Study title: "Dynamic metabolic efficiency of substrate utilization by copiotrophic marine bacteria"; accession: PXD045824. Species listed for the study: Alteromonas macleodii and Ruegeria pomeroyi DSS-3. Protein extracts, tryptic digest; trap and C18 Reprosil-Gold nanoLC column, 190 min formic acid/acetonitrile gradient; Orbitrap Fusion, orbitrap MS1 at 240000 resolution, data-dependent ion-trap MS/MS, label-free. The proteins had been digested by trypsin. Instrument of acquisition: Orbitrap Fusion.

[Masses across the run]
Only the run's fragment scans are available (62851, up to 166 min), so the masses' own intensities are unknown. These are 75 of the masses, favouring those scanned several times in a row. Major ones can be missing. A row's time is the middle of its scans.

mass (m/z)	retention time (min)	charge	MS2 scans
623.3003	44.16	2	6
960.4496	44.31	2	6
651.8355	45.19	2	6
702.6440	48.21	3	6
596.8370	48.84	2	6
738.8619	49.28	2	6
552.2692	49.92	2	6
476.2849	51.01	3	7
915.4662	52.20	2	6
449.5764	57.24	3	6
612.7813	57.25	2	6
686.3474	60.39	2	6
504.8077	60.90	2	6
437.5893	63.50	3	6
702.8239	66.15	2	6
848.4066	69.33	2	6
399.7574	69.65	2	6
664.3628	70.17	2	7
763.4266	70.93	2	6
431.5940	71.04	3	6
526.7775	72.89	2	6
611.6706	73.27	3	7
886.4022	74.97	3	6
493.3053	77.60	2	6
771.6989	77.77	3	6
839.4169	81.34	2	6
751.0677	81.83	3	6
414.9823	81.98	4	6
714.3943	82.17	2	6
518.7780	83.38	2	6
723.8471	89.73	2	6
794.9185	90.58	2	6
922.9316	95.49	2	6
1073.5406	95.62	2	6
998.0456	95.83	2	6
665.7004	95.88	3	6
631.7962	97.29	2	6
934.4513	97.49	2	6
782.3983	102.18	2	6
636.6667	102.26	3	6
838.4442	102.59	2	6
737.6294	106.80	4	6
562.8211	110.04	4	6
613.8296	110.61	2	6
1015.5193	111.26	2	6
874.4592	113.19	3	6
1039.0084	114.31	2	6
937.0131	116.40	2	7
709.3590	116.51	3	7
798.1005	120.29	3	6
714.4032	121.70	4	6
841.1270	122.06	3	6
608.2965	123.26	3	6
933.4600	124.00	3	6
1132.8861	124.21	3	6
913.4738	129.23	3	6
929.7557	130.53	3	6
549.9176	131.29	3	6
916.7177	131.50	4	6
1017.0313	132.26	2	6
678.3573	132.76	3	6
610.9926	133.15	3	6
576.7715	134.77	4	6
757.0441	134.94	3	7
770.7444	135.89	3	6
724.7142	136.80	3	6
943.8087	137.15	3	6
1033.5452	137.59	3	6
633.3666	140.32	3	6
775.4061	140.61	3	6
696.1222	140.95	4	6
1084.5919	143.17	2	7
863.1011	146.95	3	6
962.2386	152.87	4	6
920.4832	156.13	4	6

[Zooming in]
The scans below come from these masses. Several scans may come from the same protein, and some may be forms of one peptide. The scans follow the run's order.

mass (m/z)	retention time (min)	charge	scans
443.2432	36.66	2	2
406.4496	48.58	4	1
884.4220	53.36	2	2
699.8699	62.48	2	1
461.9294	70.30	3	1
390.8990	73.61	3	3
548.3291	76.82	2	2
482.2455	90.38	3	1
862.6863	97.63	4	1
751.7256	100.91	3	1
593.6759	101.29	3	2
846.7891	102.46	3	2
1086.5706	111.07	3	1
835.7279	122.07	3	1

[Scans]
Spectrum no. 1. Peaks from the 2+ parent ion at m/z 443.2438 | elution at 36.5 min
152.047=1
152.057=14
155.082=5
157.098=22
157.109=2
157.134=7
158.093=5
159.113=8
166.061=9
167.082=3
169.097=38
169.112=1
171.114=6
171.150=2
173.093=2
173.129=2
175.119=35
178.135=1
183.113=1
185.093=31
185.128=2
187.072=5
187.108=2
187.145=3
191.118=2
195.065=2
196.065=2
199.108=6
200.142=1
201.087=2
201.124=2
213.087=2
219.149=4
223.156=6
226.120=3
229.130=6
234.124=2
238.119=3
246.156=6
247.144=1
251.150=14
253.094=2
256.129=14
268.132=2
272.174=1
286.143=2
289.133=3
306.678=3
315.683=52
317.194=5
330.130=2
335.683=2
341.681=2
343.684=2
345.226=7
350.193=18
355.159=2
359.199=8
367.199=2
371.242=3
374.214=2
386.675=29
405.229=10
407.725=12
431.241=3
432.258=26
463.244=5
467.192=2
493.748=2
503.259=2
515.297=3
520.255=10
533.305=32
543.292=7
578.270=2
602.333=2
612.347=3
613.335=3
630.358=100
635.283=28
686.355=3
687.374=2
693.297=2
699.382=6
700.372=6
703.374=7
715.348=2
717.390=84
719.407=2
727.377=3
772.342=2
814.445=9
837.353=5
Assignment: APSPTSVAR [confident]
Fragment ions:
ion	m/z
internal-PS-CO	157.10
y1-H2O	157.11
y1-NH3	158.09
internal-SV-CO	159.11
internal-PS-H2O	167.08
b2	169.10
internal-VA	171.11
y1	175.12
internal-PS	185.09
internal-SV	187.11
internal-PT	199.11
y2-NH3	229.13
b3-H2O	238.12
y2	246.16
b3	256.13
y6-H2O++	306.68
y6++	315.68
y3	345.23
y7-H2O++	350.19
y7++	359.20
y8++	407.73
y4	432.26
y5-H2O	515.30
y5	533.31
y6-H2O	612.35
y6-NH3	613.34
y6	630.36
y7-H2O	699.38
y7	717.39
y8	814.45
Apparently also in the isolation window: VFATAGSDDKC(+57.02)R, charge 3, m/z 442.88; its peaks: b2 247.14, y3 463.24, y4 578.27, y5 693.30, y7 837.35

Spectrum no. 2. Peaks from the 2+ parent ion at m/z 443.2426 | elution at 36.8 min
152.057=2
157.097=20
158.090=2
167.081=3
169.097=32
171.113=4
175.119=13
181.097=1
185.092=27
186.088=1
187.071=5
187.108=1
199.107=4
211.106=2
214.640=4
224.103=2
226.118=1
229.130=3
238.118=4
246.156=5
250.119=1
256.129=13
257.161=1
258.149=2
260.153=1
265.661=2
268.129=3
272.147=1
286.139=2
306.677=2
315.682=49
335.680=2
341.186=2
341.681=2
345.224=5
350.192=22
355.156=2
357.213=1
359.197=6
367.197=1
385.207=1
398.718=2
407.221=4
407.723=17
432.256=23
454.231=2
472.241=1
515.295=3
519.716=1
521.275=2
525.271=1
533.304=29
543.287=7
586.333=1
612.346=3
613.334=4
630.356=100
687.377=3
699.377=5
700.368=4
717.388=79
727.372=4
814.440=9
Same precursor as scan 1 and at about the same time. Recurring here: that scan's y4, y5, y6, y6++, y7, y7++, y8 and y8++.
Assignment: APSPTSVAR [confident]
Fragment ions:
ion	m/z
internal-PS-CO	157.10
y1-NH3	158.09
internal-PS-H2O	167.08
b2	169.10
internal-VA	171.11
y1	175.12
internal-PT-H2O	181.10
internal-PS	185.09
internal-SV	187.11
internal-PT	199.11
y2-NH3	229.13
b3-H2O	238.12
y2	246.16
b3	256.13
y5-H2O++	258.15
internal-SPT-H2O	268.13
internal-SPT	286.14
y6-H2O++	306.68
y6++	315.68
y3	345.22
y7-H2O++	350.19
y7++	359.20
internal-PTSV	385.21
y8-H2O++	398.72
y8++	407.72
y4	432.26
b5	454.23
y5-H2O	515.30
y5	533.30
y6-H2O	612.35
y6-NH3	613.33
y6	630.36
y7-H2O	699.38
y7-NH3	700.37
y7	717.39
y8	814.44

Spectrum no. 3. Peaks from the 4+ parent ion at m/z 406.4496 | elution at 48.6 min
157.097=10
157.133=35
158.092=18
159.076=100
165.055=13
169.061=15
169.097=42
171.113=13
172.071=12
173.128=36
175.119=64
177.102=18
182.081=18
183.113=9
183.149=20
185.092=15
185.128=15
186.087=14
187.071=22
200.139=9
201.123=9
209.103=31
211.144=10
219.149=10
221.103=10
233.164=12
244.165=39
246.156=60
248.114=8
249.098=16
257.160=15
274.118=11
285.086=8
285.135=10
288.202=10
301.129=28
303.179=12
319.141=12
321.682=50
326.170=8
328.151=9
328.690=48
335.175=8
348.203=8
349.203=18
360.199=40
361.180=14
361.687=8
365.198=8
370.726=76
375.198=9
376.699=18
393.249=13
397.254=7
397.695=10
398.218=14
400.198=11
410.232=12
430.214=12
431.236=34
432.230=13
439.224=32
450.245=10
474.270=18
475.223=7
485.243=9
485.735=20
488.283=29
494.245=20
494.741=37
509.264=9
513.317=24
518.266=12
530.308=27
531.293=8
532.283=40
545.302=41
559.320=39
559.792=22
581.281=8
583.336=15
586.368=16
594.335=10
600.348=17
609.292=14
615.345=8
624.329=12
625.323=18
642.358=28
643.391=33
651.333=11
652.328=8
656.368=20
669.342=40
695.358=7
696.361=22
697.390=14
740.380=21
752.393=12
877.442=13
Assignment: DANGFIQHAHTAGGAR [confident]
Fragment ions:
ion	m/z
y1-NH3	158.09
a2	159.08
b2-H2O	169.06
y1	175.12
internal-AGG	186.09
b2	187.07
y2	246.16
y3	303.18
internal-NGF	319.14
y7-H2O++	326.17
y7++	335.18
y4	360.20
y8-H2O++	361.69
y9-H2O++	430.21
y5	431.24
y9++	439.22
internal-IQHA	450.25
y10-H2O++	494.25
y10-NH3++	494.74
y6	532.28
y11++	559.79
y12-H2O++	624.33
y7-H2O	651.33
y7	669.34
y8	740.38
y9	877.44

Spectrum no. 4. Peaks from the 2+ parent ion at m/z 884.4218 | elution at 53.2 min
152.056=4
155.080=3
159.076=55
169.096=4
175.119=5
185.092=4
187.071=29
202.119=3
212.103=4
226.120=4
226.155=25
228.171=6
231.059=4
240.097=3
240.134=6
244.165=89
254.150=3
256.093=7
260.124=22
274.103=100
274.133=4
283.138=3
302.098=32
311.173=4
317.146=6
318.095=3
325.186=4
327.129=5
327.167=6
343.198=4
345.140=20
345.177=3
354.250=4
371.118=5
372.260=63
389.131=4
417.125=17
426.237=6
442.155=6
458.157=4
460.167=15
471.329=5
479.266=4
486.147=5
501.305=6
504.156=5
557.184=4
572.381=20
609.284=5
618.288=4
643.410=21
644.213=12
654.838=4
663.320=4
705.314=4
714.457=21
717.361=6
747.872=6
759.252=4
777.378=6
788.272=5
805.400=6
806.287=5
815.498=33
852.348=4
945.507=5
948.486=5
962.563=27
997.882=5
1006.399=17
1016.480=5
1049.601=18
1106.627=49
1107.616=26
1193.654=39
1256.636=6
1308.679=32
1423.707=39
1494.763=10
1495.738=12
Assignment: SADADDSGSFTAATVKPK [confident]
Fragment ions:
ion	m/z
b2	159.08
internal-AD	187.07
y2-H2O	226.16
internal-VK	228.17
internal-DD	231.06
y2	244.17
b3-H2O	256.09
b3	274.10
internal-DAD	302.10
a4	317.15
internal-DDS	318.10
b4-H2O	327.13
internal-AATV	343.20
b4	345.14
internal-TAAT	345.18
y3-H2O	354.25
y3	372.26
internal-ADDS	389.13
internal-DADD	417.13
b5-H2O	442.16
b5	460.17
y4	471.33
b6-H2O	557.18
y5	572.38
y6	643.41
b7-H2O	644.21
y13++	654.84
y7	714.46
y15++	747.87
b9-H2O	788.27
b9	806.29
y8	815.50
y9	962.56
y10	1049.60
y11	1106.63
y12	1193.65
y13	1308.68
y14	1423.71

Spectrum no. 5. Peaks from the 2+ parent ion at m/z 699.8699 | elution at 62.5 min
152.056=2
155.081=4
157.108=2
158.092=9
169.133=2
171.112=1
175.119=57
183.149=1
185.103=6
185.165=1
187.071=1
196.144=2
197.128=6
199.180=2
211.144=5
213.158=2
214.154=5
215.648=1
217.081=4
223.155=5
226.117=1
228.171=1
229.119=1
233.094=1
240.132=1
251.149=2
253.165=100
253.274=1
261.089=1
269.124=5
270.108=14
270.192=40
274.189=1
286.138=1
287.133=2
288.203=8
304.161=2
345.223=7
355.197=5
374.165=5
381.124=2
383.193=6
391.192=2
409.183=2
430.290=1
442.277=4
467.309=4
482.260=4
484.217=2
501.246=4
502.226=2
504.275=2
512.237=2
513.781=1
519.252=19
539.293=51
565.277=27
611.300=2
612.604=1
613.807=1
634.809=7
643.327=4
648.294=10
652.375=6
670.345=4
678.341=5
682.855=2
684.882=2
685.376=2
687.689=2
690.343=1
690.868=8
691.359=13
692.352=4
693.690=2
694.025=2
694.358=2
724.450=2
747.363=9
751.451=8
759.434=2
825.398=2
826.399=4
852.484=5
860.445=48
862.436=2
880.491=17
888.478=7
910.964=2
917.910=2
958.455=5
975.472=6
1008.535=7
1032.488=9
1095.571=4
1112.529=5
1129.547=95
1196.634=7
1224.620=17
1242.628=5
Assignment: LRPGDLVEQSER [confident]
Fragment ions:
ion	m/z
internal-PG	155.08
y1-H2O	157.11
y1-NH3	158.09
y1	175.12
internal-LV-CO	185.17
internal-LV	213.16
internal-SE	217.08
internal-DL	229.12
b2-NH3	253.17
internal-PGD	270.11
b2	270.19
internal-GDL	286.14
y2-NH3	287.13
y2	304.16
y3-NH3	374.17
internal-PGDL	383.19
y3	391.19
internal-PGDLV	482.26
y4-H2O	501.25
y4-NH3	502.23
y4	519.25
b5	539.29
y10++	565.28
internal-PGDLVE	611.30
y11-NH3++	634.81
y11++	643.33
y5	648.29
b6	652.38
precursor-H2O++	690.87
precursor-NH3++	691.36
y6	747.36
b7	751.45
y7	860.45
b8	880.49
y8	975.47
y9	1032.49
b10	1095.57
y10-NH3	1112.53
y10	1129.55
b11	1224.62

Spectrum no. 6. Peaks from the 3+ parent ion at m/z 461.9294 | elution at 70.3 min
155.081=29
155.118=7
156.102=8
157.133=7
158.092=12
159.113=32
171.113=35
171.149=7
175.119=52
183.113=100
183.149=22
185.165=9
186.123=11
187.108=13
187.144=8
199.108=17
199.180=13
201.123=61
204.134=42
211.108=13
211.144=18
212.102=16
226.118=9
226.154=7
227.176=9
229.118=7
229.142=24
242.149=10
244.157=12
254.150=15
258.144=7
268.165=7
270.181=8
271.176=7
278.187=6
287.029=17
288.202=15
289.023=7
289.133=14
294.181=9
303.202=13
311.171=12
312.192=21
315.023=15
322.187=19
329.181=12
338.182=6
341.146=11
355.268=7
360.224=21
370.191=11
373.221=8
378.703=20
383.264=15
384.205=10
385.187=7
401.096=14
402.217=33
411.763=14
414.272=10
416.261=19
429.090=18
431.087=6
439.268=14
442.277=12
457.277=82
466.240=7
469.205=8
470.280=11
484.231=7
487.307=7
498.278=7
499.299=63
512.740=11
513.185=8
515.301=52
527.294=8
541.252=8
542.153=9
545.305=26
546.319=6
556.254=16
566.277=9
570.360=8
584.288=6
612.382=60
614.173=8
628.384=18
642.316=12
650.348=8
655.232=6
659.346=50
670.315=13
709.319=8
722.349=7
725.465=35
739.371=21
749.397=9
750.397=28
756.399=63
Assignment: C(+57.02)KLILPNEQIR [confident]
Fragment ions:
ion	m/z
y1-NH3	158.09
y1	175.12
y2-NH3	271.18
y2	288.20
b2	289.13
internal-PNE	341.15
internal-KLI	355.27
y6-NH3++	370.19
y6++	378.70
b3-H2O	384.21
b3-NH3	385.19
b3	402.22
y3	416.26
internal-PNEQ	469.21
a4	487.31
b4-NH3	498.28
b4	515.30
y4-H2O	527.29
y4	545.31
y10++	612.38
b5	628.38
y5-NH3	642.32
y5	659.35
y6-NH3	739.37
y6	756.40

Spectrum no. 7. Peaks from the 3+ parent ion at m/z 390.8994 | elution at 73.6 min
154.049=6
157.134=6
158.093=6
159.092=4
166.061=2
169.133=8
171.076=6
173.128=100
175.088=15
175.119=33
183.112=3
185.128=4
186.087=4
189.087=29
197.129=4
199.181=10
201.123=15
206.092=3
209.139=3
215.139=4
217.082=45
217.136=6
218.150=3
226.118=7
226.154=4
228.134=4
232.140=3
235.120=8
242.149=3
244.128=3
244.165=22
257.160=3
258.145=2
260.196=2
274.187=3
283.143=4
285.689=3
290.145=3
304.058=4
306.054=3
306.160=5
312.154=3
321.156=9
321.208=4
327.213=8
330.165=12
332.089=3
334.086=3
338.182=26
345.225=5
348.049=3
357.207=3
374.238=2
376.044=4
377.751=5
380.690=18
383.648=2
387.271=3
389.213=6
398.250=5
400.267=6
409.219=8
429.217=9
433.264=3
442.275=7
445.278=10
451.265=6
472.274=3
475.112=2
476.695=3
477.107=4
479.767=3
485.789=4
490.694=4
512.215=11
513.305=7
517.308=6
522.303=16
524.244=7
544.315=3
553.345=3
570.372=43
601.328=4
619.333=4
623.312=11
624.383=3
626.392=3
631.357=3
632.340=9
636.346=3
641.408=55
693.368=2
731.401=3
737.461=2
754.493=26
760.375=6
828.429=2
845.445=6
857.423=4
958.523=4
Assignment: SLSELAGLRPK [confident]
Fragment ions:
ion	m/z
a2	173.13
b2-H2O	183.11
b2	201.12
y2-H2O	226.15
internal-LAG	242.15
y2	244.17
y5++	285.69
internal-LSE-H2O	312.15
y6++	321.21
internal-GLR	327.21
internal-LSE	330.17
y7++	377.75
internal-AGLR	398.25
y3	400.27
y8-H2O++	433.26
y8++	442.28
y9++	485.79
y5-NH3	553.35
y5	570.37
y6-NH3	624.38
y6	641.41
y7-NH3	737.46
y7	754.49
Apparently also in the isolation window: AMLPHVDSFR, charge 3, m/z 391.53; its peaks: y1 175.12, y3 409.22, y4 524.24, y5 623.31, y6 760.38, y7 857.42

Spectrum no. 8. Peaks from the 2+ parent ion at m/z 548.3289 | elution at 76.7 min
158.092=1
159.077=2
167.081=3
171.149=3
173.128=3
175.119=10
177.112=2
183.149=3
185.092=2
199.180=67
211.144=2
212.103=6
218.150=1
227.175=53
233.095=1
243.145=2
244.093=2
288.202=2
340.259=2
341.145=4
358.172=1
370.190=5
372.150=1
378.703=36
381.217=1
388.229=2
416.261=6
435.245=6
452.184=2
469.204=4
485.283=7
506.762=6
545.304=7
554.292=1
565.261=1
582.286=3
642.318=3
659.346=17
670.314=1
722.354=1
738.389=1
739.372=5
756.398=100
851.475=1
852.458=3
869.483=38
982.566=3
Compared with scan 6, the neutral mass is about 288.12 Da lighter. Shared peaks include that scan's y1, y2, y3, y4, y5, y6 and y6++. Moved by the same mass: scan 6's b4 to 227.18 (b2 here), b5 to 340.26 (b3 here).
Assignment: LILPNEQIR [confident]
Fragment ions:
ion	m/z
y1-NH3	158.09
y1	175.12
internal-LP-CO	183.15
a2	199.18
internal-LP	211.14
internal-PN	212.10
b2	227.18
internal-NE	244.09
y2	288.20
b3	340.26
internal-PNE	341.15
y6-NH3++	370.19
internal-NEQ	372.15
y6++	378.70
y3	416.26
y7++	435.25
internal-PNEQ	469.20
y4	545.30
internal-PNEQI	582.29
y5-NH3	642.32
y5	659.35
y6-H2O	738.39
y6-NH3	739.37
y6	756.40
y7-H2O	851.48
y7-NH3	852.46
y7	869.48
y8	982.57

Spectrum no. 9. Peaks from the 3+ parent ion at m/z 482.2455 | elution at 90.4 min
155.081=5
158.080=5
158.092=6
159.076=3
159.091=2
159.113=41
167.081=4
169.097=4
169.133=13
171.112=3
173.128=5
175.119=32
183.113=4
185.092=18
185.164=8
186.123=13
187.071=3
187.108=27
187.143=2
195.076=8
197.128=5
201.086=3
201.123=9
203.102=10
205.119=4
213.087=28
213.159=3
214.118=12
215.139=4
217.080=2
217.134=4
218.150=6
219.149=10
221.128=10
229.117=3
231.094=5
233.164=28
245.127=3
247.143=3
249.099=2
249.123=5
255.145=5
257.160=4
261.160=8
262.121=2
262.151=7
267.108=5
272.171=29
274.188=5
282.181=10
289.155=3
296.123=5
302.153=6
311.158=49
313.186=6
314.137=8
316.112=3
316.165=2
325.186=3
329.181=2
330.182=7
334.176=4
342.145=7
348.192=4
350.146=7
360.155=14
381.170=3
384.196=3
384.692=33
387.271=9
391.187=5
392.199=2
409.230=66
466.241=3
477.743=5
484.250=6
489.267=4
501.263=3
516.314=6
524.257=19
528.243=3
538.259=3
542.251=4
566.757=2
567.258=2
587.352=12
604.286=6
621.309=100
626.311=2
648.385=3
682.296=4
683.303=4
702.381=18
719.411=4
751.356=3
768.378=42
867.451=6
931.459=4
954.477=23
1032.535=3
Assignment: ETFISVFPDHPR [confident]
Fragment ions:
ion	m/z
y1-NH3	158.09
internal-SV-CO	159.11
internal-SV-H2O	169.10
internal-IS-CO	173.13
y1	175.12
internal-IS-H2O	183.11
internal-SV	187.11
internal-IS	201.12
a2	203.10
y3++	205.12
b2-H2O	213.09
internal-FP-CO	217.13
internal-VF-CO	219.15
internal-TF-CO	221.13
b2	231.09
internal-FI-CO	233.16
internal-FP	245.13
internal-VF	247.14
internal-TF	249.12
y2-NH3	255.15
internal-FI	261.16
y2	272.17
y5-H2O++	302.15
y5++	311.16
internal-SVF-H2O	316.17
internal-FIS-H2O	330.18
internal-SVF	334.18
internal-FIS	348.19
internal-PDH	350.15
b3-H2O	360.16
y6++	384.69
y3	409.23
y8++	477.74
y4	524.26
y5-NH3	604.29
y5	621.31
y6-NH3	751.36
y6	768.38
y7	867.45
y8	954.48

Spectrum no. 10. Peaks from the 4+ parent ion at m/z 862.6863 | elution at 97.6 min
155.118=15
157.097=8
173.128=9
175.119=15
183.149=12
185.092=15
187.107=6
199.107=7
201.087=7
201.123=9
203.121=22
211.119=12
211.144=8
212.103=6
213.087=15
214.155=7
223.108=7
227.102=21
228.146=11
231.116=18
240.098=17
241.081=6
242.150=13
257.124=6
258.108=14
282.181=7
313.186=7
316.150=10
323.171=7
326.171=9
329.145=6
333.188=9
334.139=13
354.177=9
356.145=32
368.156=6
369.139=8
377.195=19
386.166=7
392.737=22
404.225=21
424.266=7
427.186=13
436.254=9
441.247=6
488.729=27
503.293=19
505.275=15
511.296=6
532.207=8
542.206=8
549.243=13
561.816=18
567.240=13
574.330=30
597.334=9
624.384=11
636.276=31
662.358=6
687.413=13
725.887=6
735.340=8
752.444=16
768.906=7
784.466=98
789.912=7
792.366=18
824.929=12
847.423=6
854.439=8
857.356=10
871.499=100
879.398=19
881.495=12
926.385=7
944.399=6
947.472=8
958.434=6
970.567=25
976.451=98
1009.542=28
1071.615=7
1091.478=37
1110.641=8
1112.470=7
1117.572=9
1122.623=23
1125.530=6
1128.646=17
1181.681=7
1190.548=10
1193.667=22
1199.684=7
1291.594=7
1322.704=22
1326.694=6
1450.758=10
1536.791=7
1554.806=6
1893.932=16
Assignment: ARPVSLQEQLAEQQEADPEEAGTVSPLAVASAR [confident]
Fragment ions:
ion	m/z
internal-SP-CO	157.10
internal-SL-CO	173.13
y1	175.12
internal-PL-CO	183.15
internal-SP	185.09
internal-VS	187.11
internal-PE-CO	199.11
internal-AE	201.09
internal-SL	201.12
b2-NH3	211.12
internal-PL	211.14
internal-DP	213.09
internal-LQ-CO	214.16
internal-PE	227.10
b2	228.15
internal-QE-H2O	240.10
internal-LQ	242.15
internal-QQ	257.12
internal-QE	258.11
internal-PLA	282.18
internal-QLA	313.19
internal-AEQ	329.15
y3	333.19
internal-PEE	356.15
internal-QEQ-H2O	368.16
internal-QEQ	386.17
y8++	392.74
y4	404.23
b4	424.27
y9++	436.25
b8++	441.25
y5	503.29
b9++	505.28
b5	511.30
b10++	561.82
y6	574.33
b11++	597.33
b6	624.38
y7	687.41
b13++	725.89
b7	752.44
y16-H2O++	768.91
y8	784.47
b14++	789.91
b15++	854.44
y9	871.50
b17++	947.47
y10	970.57
b9	1009.54
y11	1071.62
b10	1122.62
y12	1128.65
b11	1193.67
y13	1199.68
b12	1322.70
b13	1450.76
y16-H2O	1536.79
y16	1554.81
b17	1893.93
Apparently also in the isolation window: VMADDPDLSVSYTVDPSGVSGDAMR, charge 3, m/z 862.06; its peaks: b2 231.12, y3 377.20, b5 532.21, y5 549.24, y6 636.28, y7 735.34, y8 792.37, y9 879.40, b9 944.40, y10 976.45, y11 1091.48, y12 1190.55, y13 1291.59

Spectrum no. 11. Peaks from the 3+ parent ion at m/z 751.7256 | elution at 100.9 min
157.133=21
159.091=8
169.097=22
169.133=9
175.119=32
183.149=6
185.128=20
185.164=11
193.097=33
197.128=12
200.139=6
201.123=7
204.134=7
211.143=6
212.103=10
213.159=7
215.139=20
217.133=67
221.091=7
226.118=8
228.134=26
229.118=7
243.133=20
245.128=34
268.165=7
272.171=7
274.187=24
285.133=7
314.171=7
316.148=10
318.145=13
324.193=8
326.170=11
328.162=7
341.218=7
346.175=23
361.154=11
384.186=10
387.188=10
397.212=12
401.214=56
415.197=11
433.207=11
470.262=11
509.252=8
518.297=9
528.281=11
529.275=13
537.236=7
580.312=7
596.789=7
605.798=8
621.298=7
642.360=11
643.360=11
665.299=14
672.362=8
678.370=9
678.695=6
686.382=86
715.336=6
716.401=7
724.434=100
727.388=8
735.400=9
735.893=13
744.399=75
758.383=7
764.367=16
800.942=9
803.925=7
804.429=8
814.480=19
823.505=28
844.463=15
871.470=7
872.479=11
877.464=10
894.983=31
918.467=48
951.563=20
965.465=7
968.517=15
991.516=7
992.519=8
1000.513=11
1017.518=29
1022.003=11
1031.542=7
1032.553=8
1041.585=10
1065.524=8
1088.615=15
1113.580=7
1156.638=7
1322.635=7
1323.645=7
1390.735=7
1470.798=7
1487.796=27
Assignment: GYPFTSLPSTNHQVPLIPER [confident]
Fragment ions:
ion	m/z
y1	175.12
a2	193.10
b2	221.09
b3	318.15
internal-PFT	346.18
y3-NH3	384.19
y3	401.21
internal-PFTS	433.21
y11-H2O++	643.36
internal-PSTNHQ	665.30
y6	724.43
y13-H2O++	735.40
y13-NH3++	735.89
y13++	744.40
y14++	800.94
y7	823.51
y15++	844.46
y16++	894.98
b17-NH3++	918.47
y8	951.56
y17++	968.52
y9	1088.62
y12	1390.74
y13	1487.80
Apparently also in the isolation window: APVEVFHEALDNIKPSVEVR, charge 3, m/z 750.40; its peaks: b2 169.10, b3 268.17, y2 274.19, y6 686.38, y7 814.48, y10 1156.64, b12 1322.64

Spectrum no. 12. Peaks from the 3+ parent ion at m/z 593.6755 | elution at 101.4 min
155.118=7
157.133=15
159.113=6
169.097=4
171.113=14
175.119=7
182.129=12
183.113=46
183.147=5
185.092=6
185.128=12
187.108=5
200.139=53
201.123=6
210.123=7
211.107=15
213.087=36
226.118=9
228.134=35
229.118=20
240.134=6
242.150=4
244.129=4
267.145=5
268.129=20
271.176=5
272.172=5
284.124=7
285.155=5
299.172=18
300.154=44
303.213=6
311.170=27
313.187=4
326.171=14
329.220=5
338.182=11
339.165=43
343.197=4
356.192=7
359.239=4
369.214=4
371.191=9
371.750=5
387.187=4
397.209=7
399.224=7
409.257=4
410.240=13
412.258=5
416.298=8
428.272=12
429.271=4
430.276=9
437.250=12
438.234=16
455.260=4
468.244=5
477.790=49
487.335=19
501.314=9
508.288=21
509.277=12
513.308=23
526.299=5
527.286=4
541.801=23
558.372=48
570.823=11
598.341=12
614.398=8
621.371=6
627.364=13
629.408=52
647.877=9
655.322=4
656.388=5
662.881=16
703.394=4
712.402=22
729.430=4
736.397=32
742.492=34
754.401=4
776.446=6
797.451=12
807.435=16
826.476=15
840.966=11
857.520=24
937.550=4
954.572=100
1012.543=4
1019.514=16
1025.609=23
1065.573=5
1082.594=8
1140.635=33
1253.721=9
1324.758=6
Assignment: QVGAVALDAPDLAAALRK [confident]
Fragment ions:
ion	m/z
internal-AL-CO	157.13
internal-AP	169.10
internal-AV	171.11
internal-PD-CO	185.09
internal-AL	185.13
a2	200.14
internal-LD-CO	201.12
b2-H2O	210.12
b2-NH3	211.11
internal-PD	213.09
b2	228.13
internal-LD	229.12
internal-AVA	242.15
b3-H2O	267.15
b3-NH3	268.13
y5-NH3++	271.18
internal-DAP	284.12
b3	285.16
internal-GAVA	299.17
internal-ALD	300.15
y2	303.21
internal-PDL	326.17
b4-H2O	338.18
b4-NH3	339.17
b4	356.19
internal-ALDA	371.19
y7++	371.75
internal-LDAP	397.21
internal-VALD	399.22
y3	416.30
b5-H2O	437.25
b5-NH3	438.23
b5	455.26
internal-PDLAA	468.24
y9++	477.79
y4	487.34
b6-H2O	508.29
y10++	513.31
b6	526.30
y5	558.37
y11++	570.82
b7-H2O	621.37
y12++	627.36
y6	629.41
y13++	662.88
b8-H2O	736.40
y7	742.49
b8	754.40
y16++	776.45
b9-H2O	807.44
y8	857.52
y9-NH3	937.55
y9	954.57
b11-H2O	1019.51
y10	1025.61
y11	1140.64
y12	1253.72
y13	1324.76
Apparently also in the isolation window: VSGIEVLPITDLDRPR, charge 3, m/z 594.00; its peaks: y1 175.12, b2 187.11, b3 244.13, y2 272.17, y3 428.27, y5 656.39, y9 1082.59

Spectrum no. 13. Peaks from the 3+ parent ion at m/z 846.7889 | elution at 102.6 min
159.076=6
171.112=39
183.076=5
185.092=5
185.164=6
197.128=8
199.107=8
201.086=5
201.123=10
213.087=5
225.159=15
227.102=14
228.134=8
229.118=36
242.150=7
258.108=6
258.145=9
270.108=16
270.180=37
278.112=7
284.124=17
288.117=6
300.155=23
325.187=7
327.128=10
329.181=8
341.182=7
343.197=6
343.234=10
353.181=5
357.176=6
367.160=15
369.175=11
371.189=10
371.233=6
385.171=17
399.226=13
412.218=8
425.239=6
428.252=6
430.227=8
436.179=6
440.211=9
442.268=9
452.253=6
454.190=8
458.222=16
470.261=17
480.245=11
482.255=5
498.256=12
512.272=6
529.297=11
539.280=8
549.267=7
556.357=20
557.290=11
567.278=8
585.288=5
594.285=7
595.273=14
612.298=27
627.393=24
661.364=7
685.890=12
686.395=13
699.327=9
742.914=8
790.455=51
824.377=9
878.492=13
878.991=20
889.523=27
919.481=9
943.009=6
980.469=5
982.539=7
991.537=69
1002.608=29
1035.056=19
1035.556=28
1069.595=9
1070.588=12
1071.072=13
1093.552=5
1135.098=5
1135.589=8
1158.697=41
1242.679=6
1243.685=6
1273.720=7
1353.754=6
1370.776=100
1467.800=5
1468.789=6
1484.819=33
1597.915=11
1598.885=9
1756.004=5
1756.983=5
Assignment: GLVEASPEGTLNPDGVLVYAGRPVK [confident]
Fragment ions:
ion	m/z
internal-AS	159.08
b2	171.11
internal-EA-H2O	183.08
internal-SP	185.09
internal-PV	197.13
internal-PE-CO	199.11
internal-EA	201.09
internal-VE-CO	201.12
internal-PD	213.09
internal-PE	227.10
internal-LN	228.13
internal-VE	229.12
internal-PDG	270.11
b3	270.18
internal-PEG	284.12
internal-EAS	288.12
internal-VEA	300.16
internal-LNP	325.19
internal-NPD	327.13
internal-TLN	329.18
y3	343.23
internal-PDGV	369.18
internal-EASP	385.17
b4	399.23
internal-LNPD	440.21
a5	442.27
b5-H2O	452.25
b5	470.26
internal-PEGTL	498.26
a6	529.30
b6-H2O	539.28
y5	556.36
b6	557.29
internal-PEGTLN	612.30
y6	627.39
y13++	685.89
y13++ iso1	686.40
y14++	742.91
y7	790.46
y17++	878.49
y17++ iso1	878.99
y8	889.52
y18++	943.01
y19-H2O++	982.54
y19++	991.54
y9	1002.61
y20++	1035.06
y20++ iso1	1035.56
y22++	1135.10
y11	1158.70
y12	1273.72
y13-NH3	1353.75
y13	1370.78
y14-NH3	1467.80
y14	1484.82
y15	1597.92

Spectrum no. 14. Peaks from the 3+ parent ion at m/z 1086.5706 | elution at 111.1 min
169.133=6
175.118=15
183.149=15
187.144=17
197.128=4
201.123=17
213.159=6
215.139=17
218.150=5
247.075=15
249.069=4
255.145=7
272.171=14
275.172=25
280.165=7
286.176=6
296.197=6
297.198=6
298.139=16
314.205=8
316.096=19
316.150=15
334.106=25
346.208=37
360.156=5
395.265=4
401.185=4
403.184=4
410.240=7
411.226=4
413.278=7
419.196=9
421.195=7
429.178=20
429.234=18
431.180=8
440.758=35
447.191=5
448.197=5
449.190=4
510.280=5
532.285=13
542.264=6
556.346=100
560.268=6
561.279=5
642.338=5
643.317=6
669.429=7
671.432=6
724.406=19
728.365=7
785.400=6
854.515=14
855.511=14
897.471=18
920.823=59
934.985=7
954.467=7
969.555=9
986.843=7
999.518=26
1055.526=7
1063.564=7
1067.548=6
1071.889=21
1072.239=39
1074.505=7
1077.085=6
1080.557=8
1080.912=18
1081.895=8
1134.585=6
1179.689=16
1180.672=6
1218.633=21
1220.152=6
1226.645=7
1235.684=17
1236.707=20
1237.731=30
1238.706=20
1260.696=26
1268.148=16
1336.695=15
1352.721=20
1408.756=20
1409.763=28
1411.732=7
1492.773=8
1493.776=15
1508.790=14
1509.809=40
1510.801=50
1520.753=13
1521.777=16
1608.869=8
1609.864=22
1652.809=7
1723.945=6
Assignment: TLAPDAPRPILDEMPVTAFAAAERPQQVPR [probable]
Fragment ions:
ion	m/z
y1	175.12
a2	187.14
b2-H2O	197.13
b2	215.14
y2-NH3	255.15
y2	272.17
b3	286.18
y7++	440.76
internal-RPQQ	510.28
y9-NH3++	532.29
y6	724.41
y17++	934.99
y18++	999.52
y9-NH3	1063.56
precursor-H2O+++	1080.56
precursor-NH3+++	1080.91
y10-NH3	1134.59
y22++	1218.63
b12	1260.70
y24-NH3++	1336.70
y12-NH3	1352.72
a14	1492.77
b28++	1493.78
b14	1520.75

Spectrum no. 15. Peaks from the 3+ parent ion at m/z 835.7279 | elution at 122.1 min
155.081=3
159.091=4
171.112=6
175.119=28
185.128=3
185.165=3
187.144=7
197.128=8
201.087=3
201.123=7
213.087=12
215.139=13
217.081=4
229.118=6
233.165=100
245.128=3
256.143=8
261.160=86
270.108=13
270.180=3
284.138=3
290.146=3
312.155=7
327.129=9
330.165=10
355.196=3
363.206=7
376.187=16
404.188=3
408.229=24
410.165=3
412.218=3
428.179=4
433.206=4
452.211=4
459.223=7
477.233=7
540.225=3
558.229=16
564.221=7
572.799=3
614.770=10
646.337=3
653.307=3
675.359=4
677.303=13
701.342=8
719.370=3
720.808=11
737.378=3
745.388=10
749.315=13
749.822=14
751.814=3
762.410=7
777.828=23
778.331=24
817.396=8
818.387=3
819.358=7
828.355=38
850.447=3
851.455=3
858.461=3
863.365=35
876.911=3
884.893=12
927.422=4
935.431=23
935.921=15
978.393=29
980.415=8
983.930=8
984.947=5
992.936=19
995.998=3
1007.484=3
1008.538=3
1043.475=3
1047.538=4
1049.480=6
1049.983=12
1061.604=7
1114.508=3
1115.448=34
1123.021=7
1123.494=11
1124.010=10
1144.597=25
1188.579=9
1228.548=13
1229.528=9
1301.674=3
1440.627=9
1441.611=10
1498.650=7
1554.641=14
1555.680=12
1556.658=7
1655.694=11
Assignment: FLFLDTLTGGPDIHDGELC(+57.02)NDR [confident]
Fragment ions:
ion	m/z
internal-GP	155.08
y1	175.12
internal-TL-CO	187.14
internal-TL-H2O	197.13
internal-LD-CO	201.12
internal-PD	213.09
internal-TL	215.14
internal-DT	217.08
internal-LD	229.12
a2	233.17
b2	261.16
internal-GPD	270.11
y2	290.15
internal-LDT-H2O	312.16
internal-GGPD	327.13
internal-LDT	330.17
internal-FLD	376.19
y3	404.19
b3	408.23
internal-FLDT	477.23
y9++	558.23
y4	564.22
y10++	614.77
y5	677.30
b6-H2O	719.37
y12++	720.81
b6	737.38
y13++	749.32
y13++ iso1	749.82
y14++	777.83
y14++ iso1	778.33
y15-H2O++	819.36
y15++	828.36
y7	863.37
y16++	884.89
y17++	935.43
y8	978.39
y18-H2O++	983.93
y18++	992.94
b9	1008.54
b10-H2O	1047.54
y19++	1049.48
y19++ iso1	1049.98
y20-NH3++	1114.51
y9	1115.45
y20++	1123.02
b11-H2O	1144.60
y10	1228.55
y12	1440.63
y14	1554.64
y15	1655.69

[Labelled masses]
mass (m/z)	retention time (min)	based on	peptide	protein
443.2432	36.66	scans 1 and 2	APSPTSVAR	Type IV pilus biogenesis protein PilP (Q5LTI7)
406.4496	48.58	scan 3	DANGFIQHAHTAGGAR	Ser/Thr protein phosphatase family protein (Q5LU82)
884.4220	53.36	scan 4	SADADDSGSFTAATVKPK	Type IV pilus biogenesis protein PilP (Q5LTI7)
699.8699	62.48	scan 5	LRPGDLVEQSER	Type IV pilus biogenesis protein PilP (Q5LTI7)
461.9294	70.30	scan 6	C(+57.02)KLILPNEQIR	Type IV pilus biogenesis protein PilP (Q5LTI7)
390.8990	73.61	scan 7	SLSELAGLRPK	Type IV pilus biogenesis protein PilP (Q5LTI7)
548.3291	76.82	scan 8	LILPNEQIR	Type IV pilus biogenesis protein PilP (Q5LTI7)
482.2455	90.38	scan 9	ETFISVFPDHPR	Ser/Thr protein phosphatase family protein (Q5LU82)
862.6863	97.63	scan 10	ARPVSLQEQLAEQQEADPEEAGTVSPLAVASAR	Type IV pilus biogenesis protein PilP (Q5LTI7)
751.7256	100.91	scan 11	GYPFTSLPSTNHQVPLIPER	Ser/Thr protein phosphatase family protein (Q5LU82)
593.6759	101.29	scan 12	QVGAVALDAPDLAAALRK	Type IV pilus biogenesis protein PilP (Q5LTI7)
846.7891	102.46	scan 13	GLVEASPEGTLNPDGVLVYAGRPVK	Type IV pilus biogenesis protein PilP (Q5LTI7)
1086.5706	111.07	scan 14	TLAPDAPRPILDEMPVTAFAAAERPQQVPR	Type IV pilus biogenesis protein PilP (Q5LTI7)
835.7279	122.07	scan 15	FLFLDTLTGGPDIHDGELC(+57.02)NDR	Ser/Thr protein phosphatase family protein (Q5LU82)

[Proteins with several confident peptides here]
- Scans 1, 2, 4, 5, 6, 7, 8, 10, 12, 13 and 14: 10 peptides of Type IV pilus biogenesis protein PilP (SPO1427, Q5LTI7). These scans cover residues 26-43, 57-67, 262-291, 503-527, 556-567, 574-617 and 650-676 of its 750 residues.
- Scans 3, 9, 11 and 15: 4 peptides of Ser/Thr protein phosphatase family protein (SPO1176, Q5LU82). These scans cover residues 84-133 and 204-223 of its 258 residues.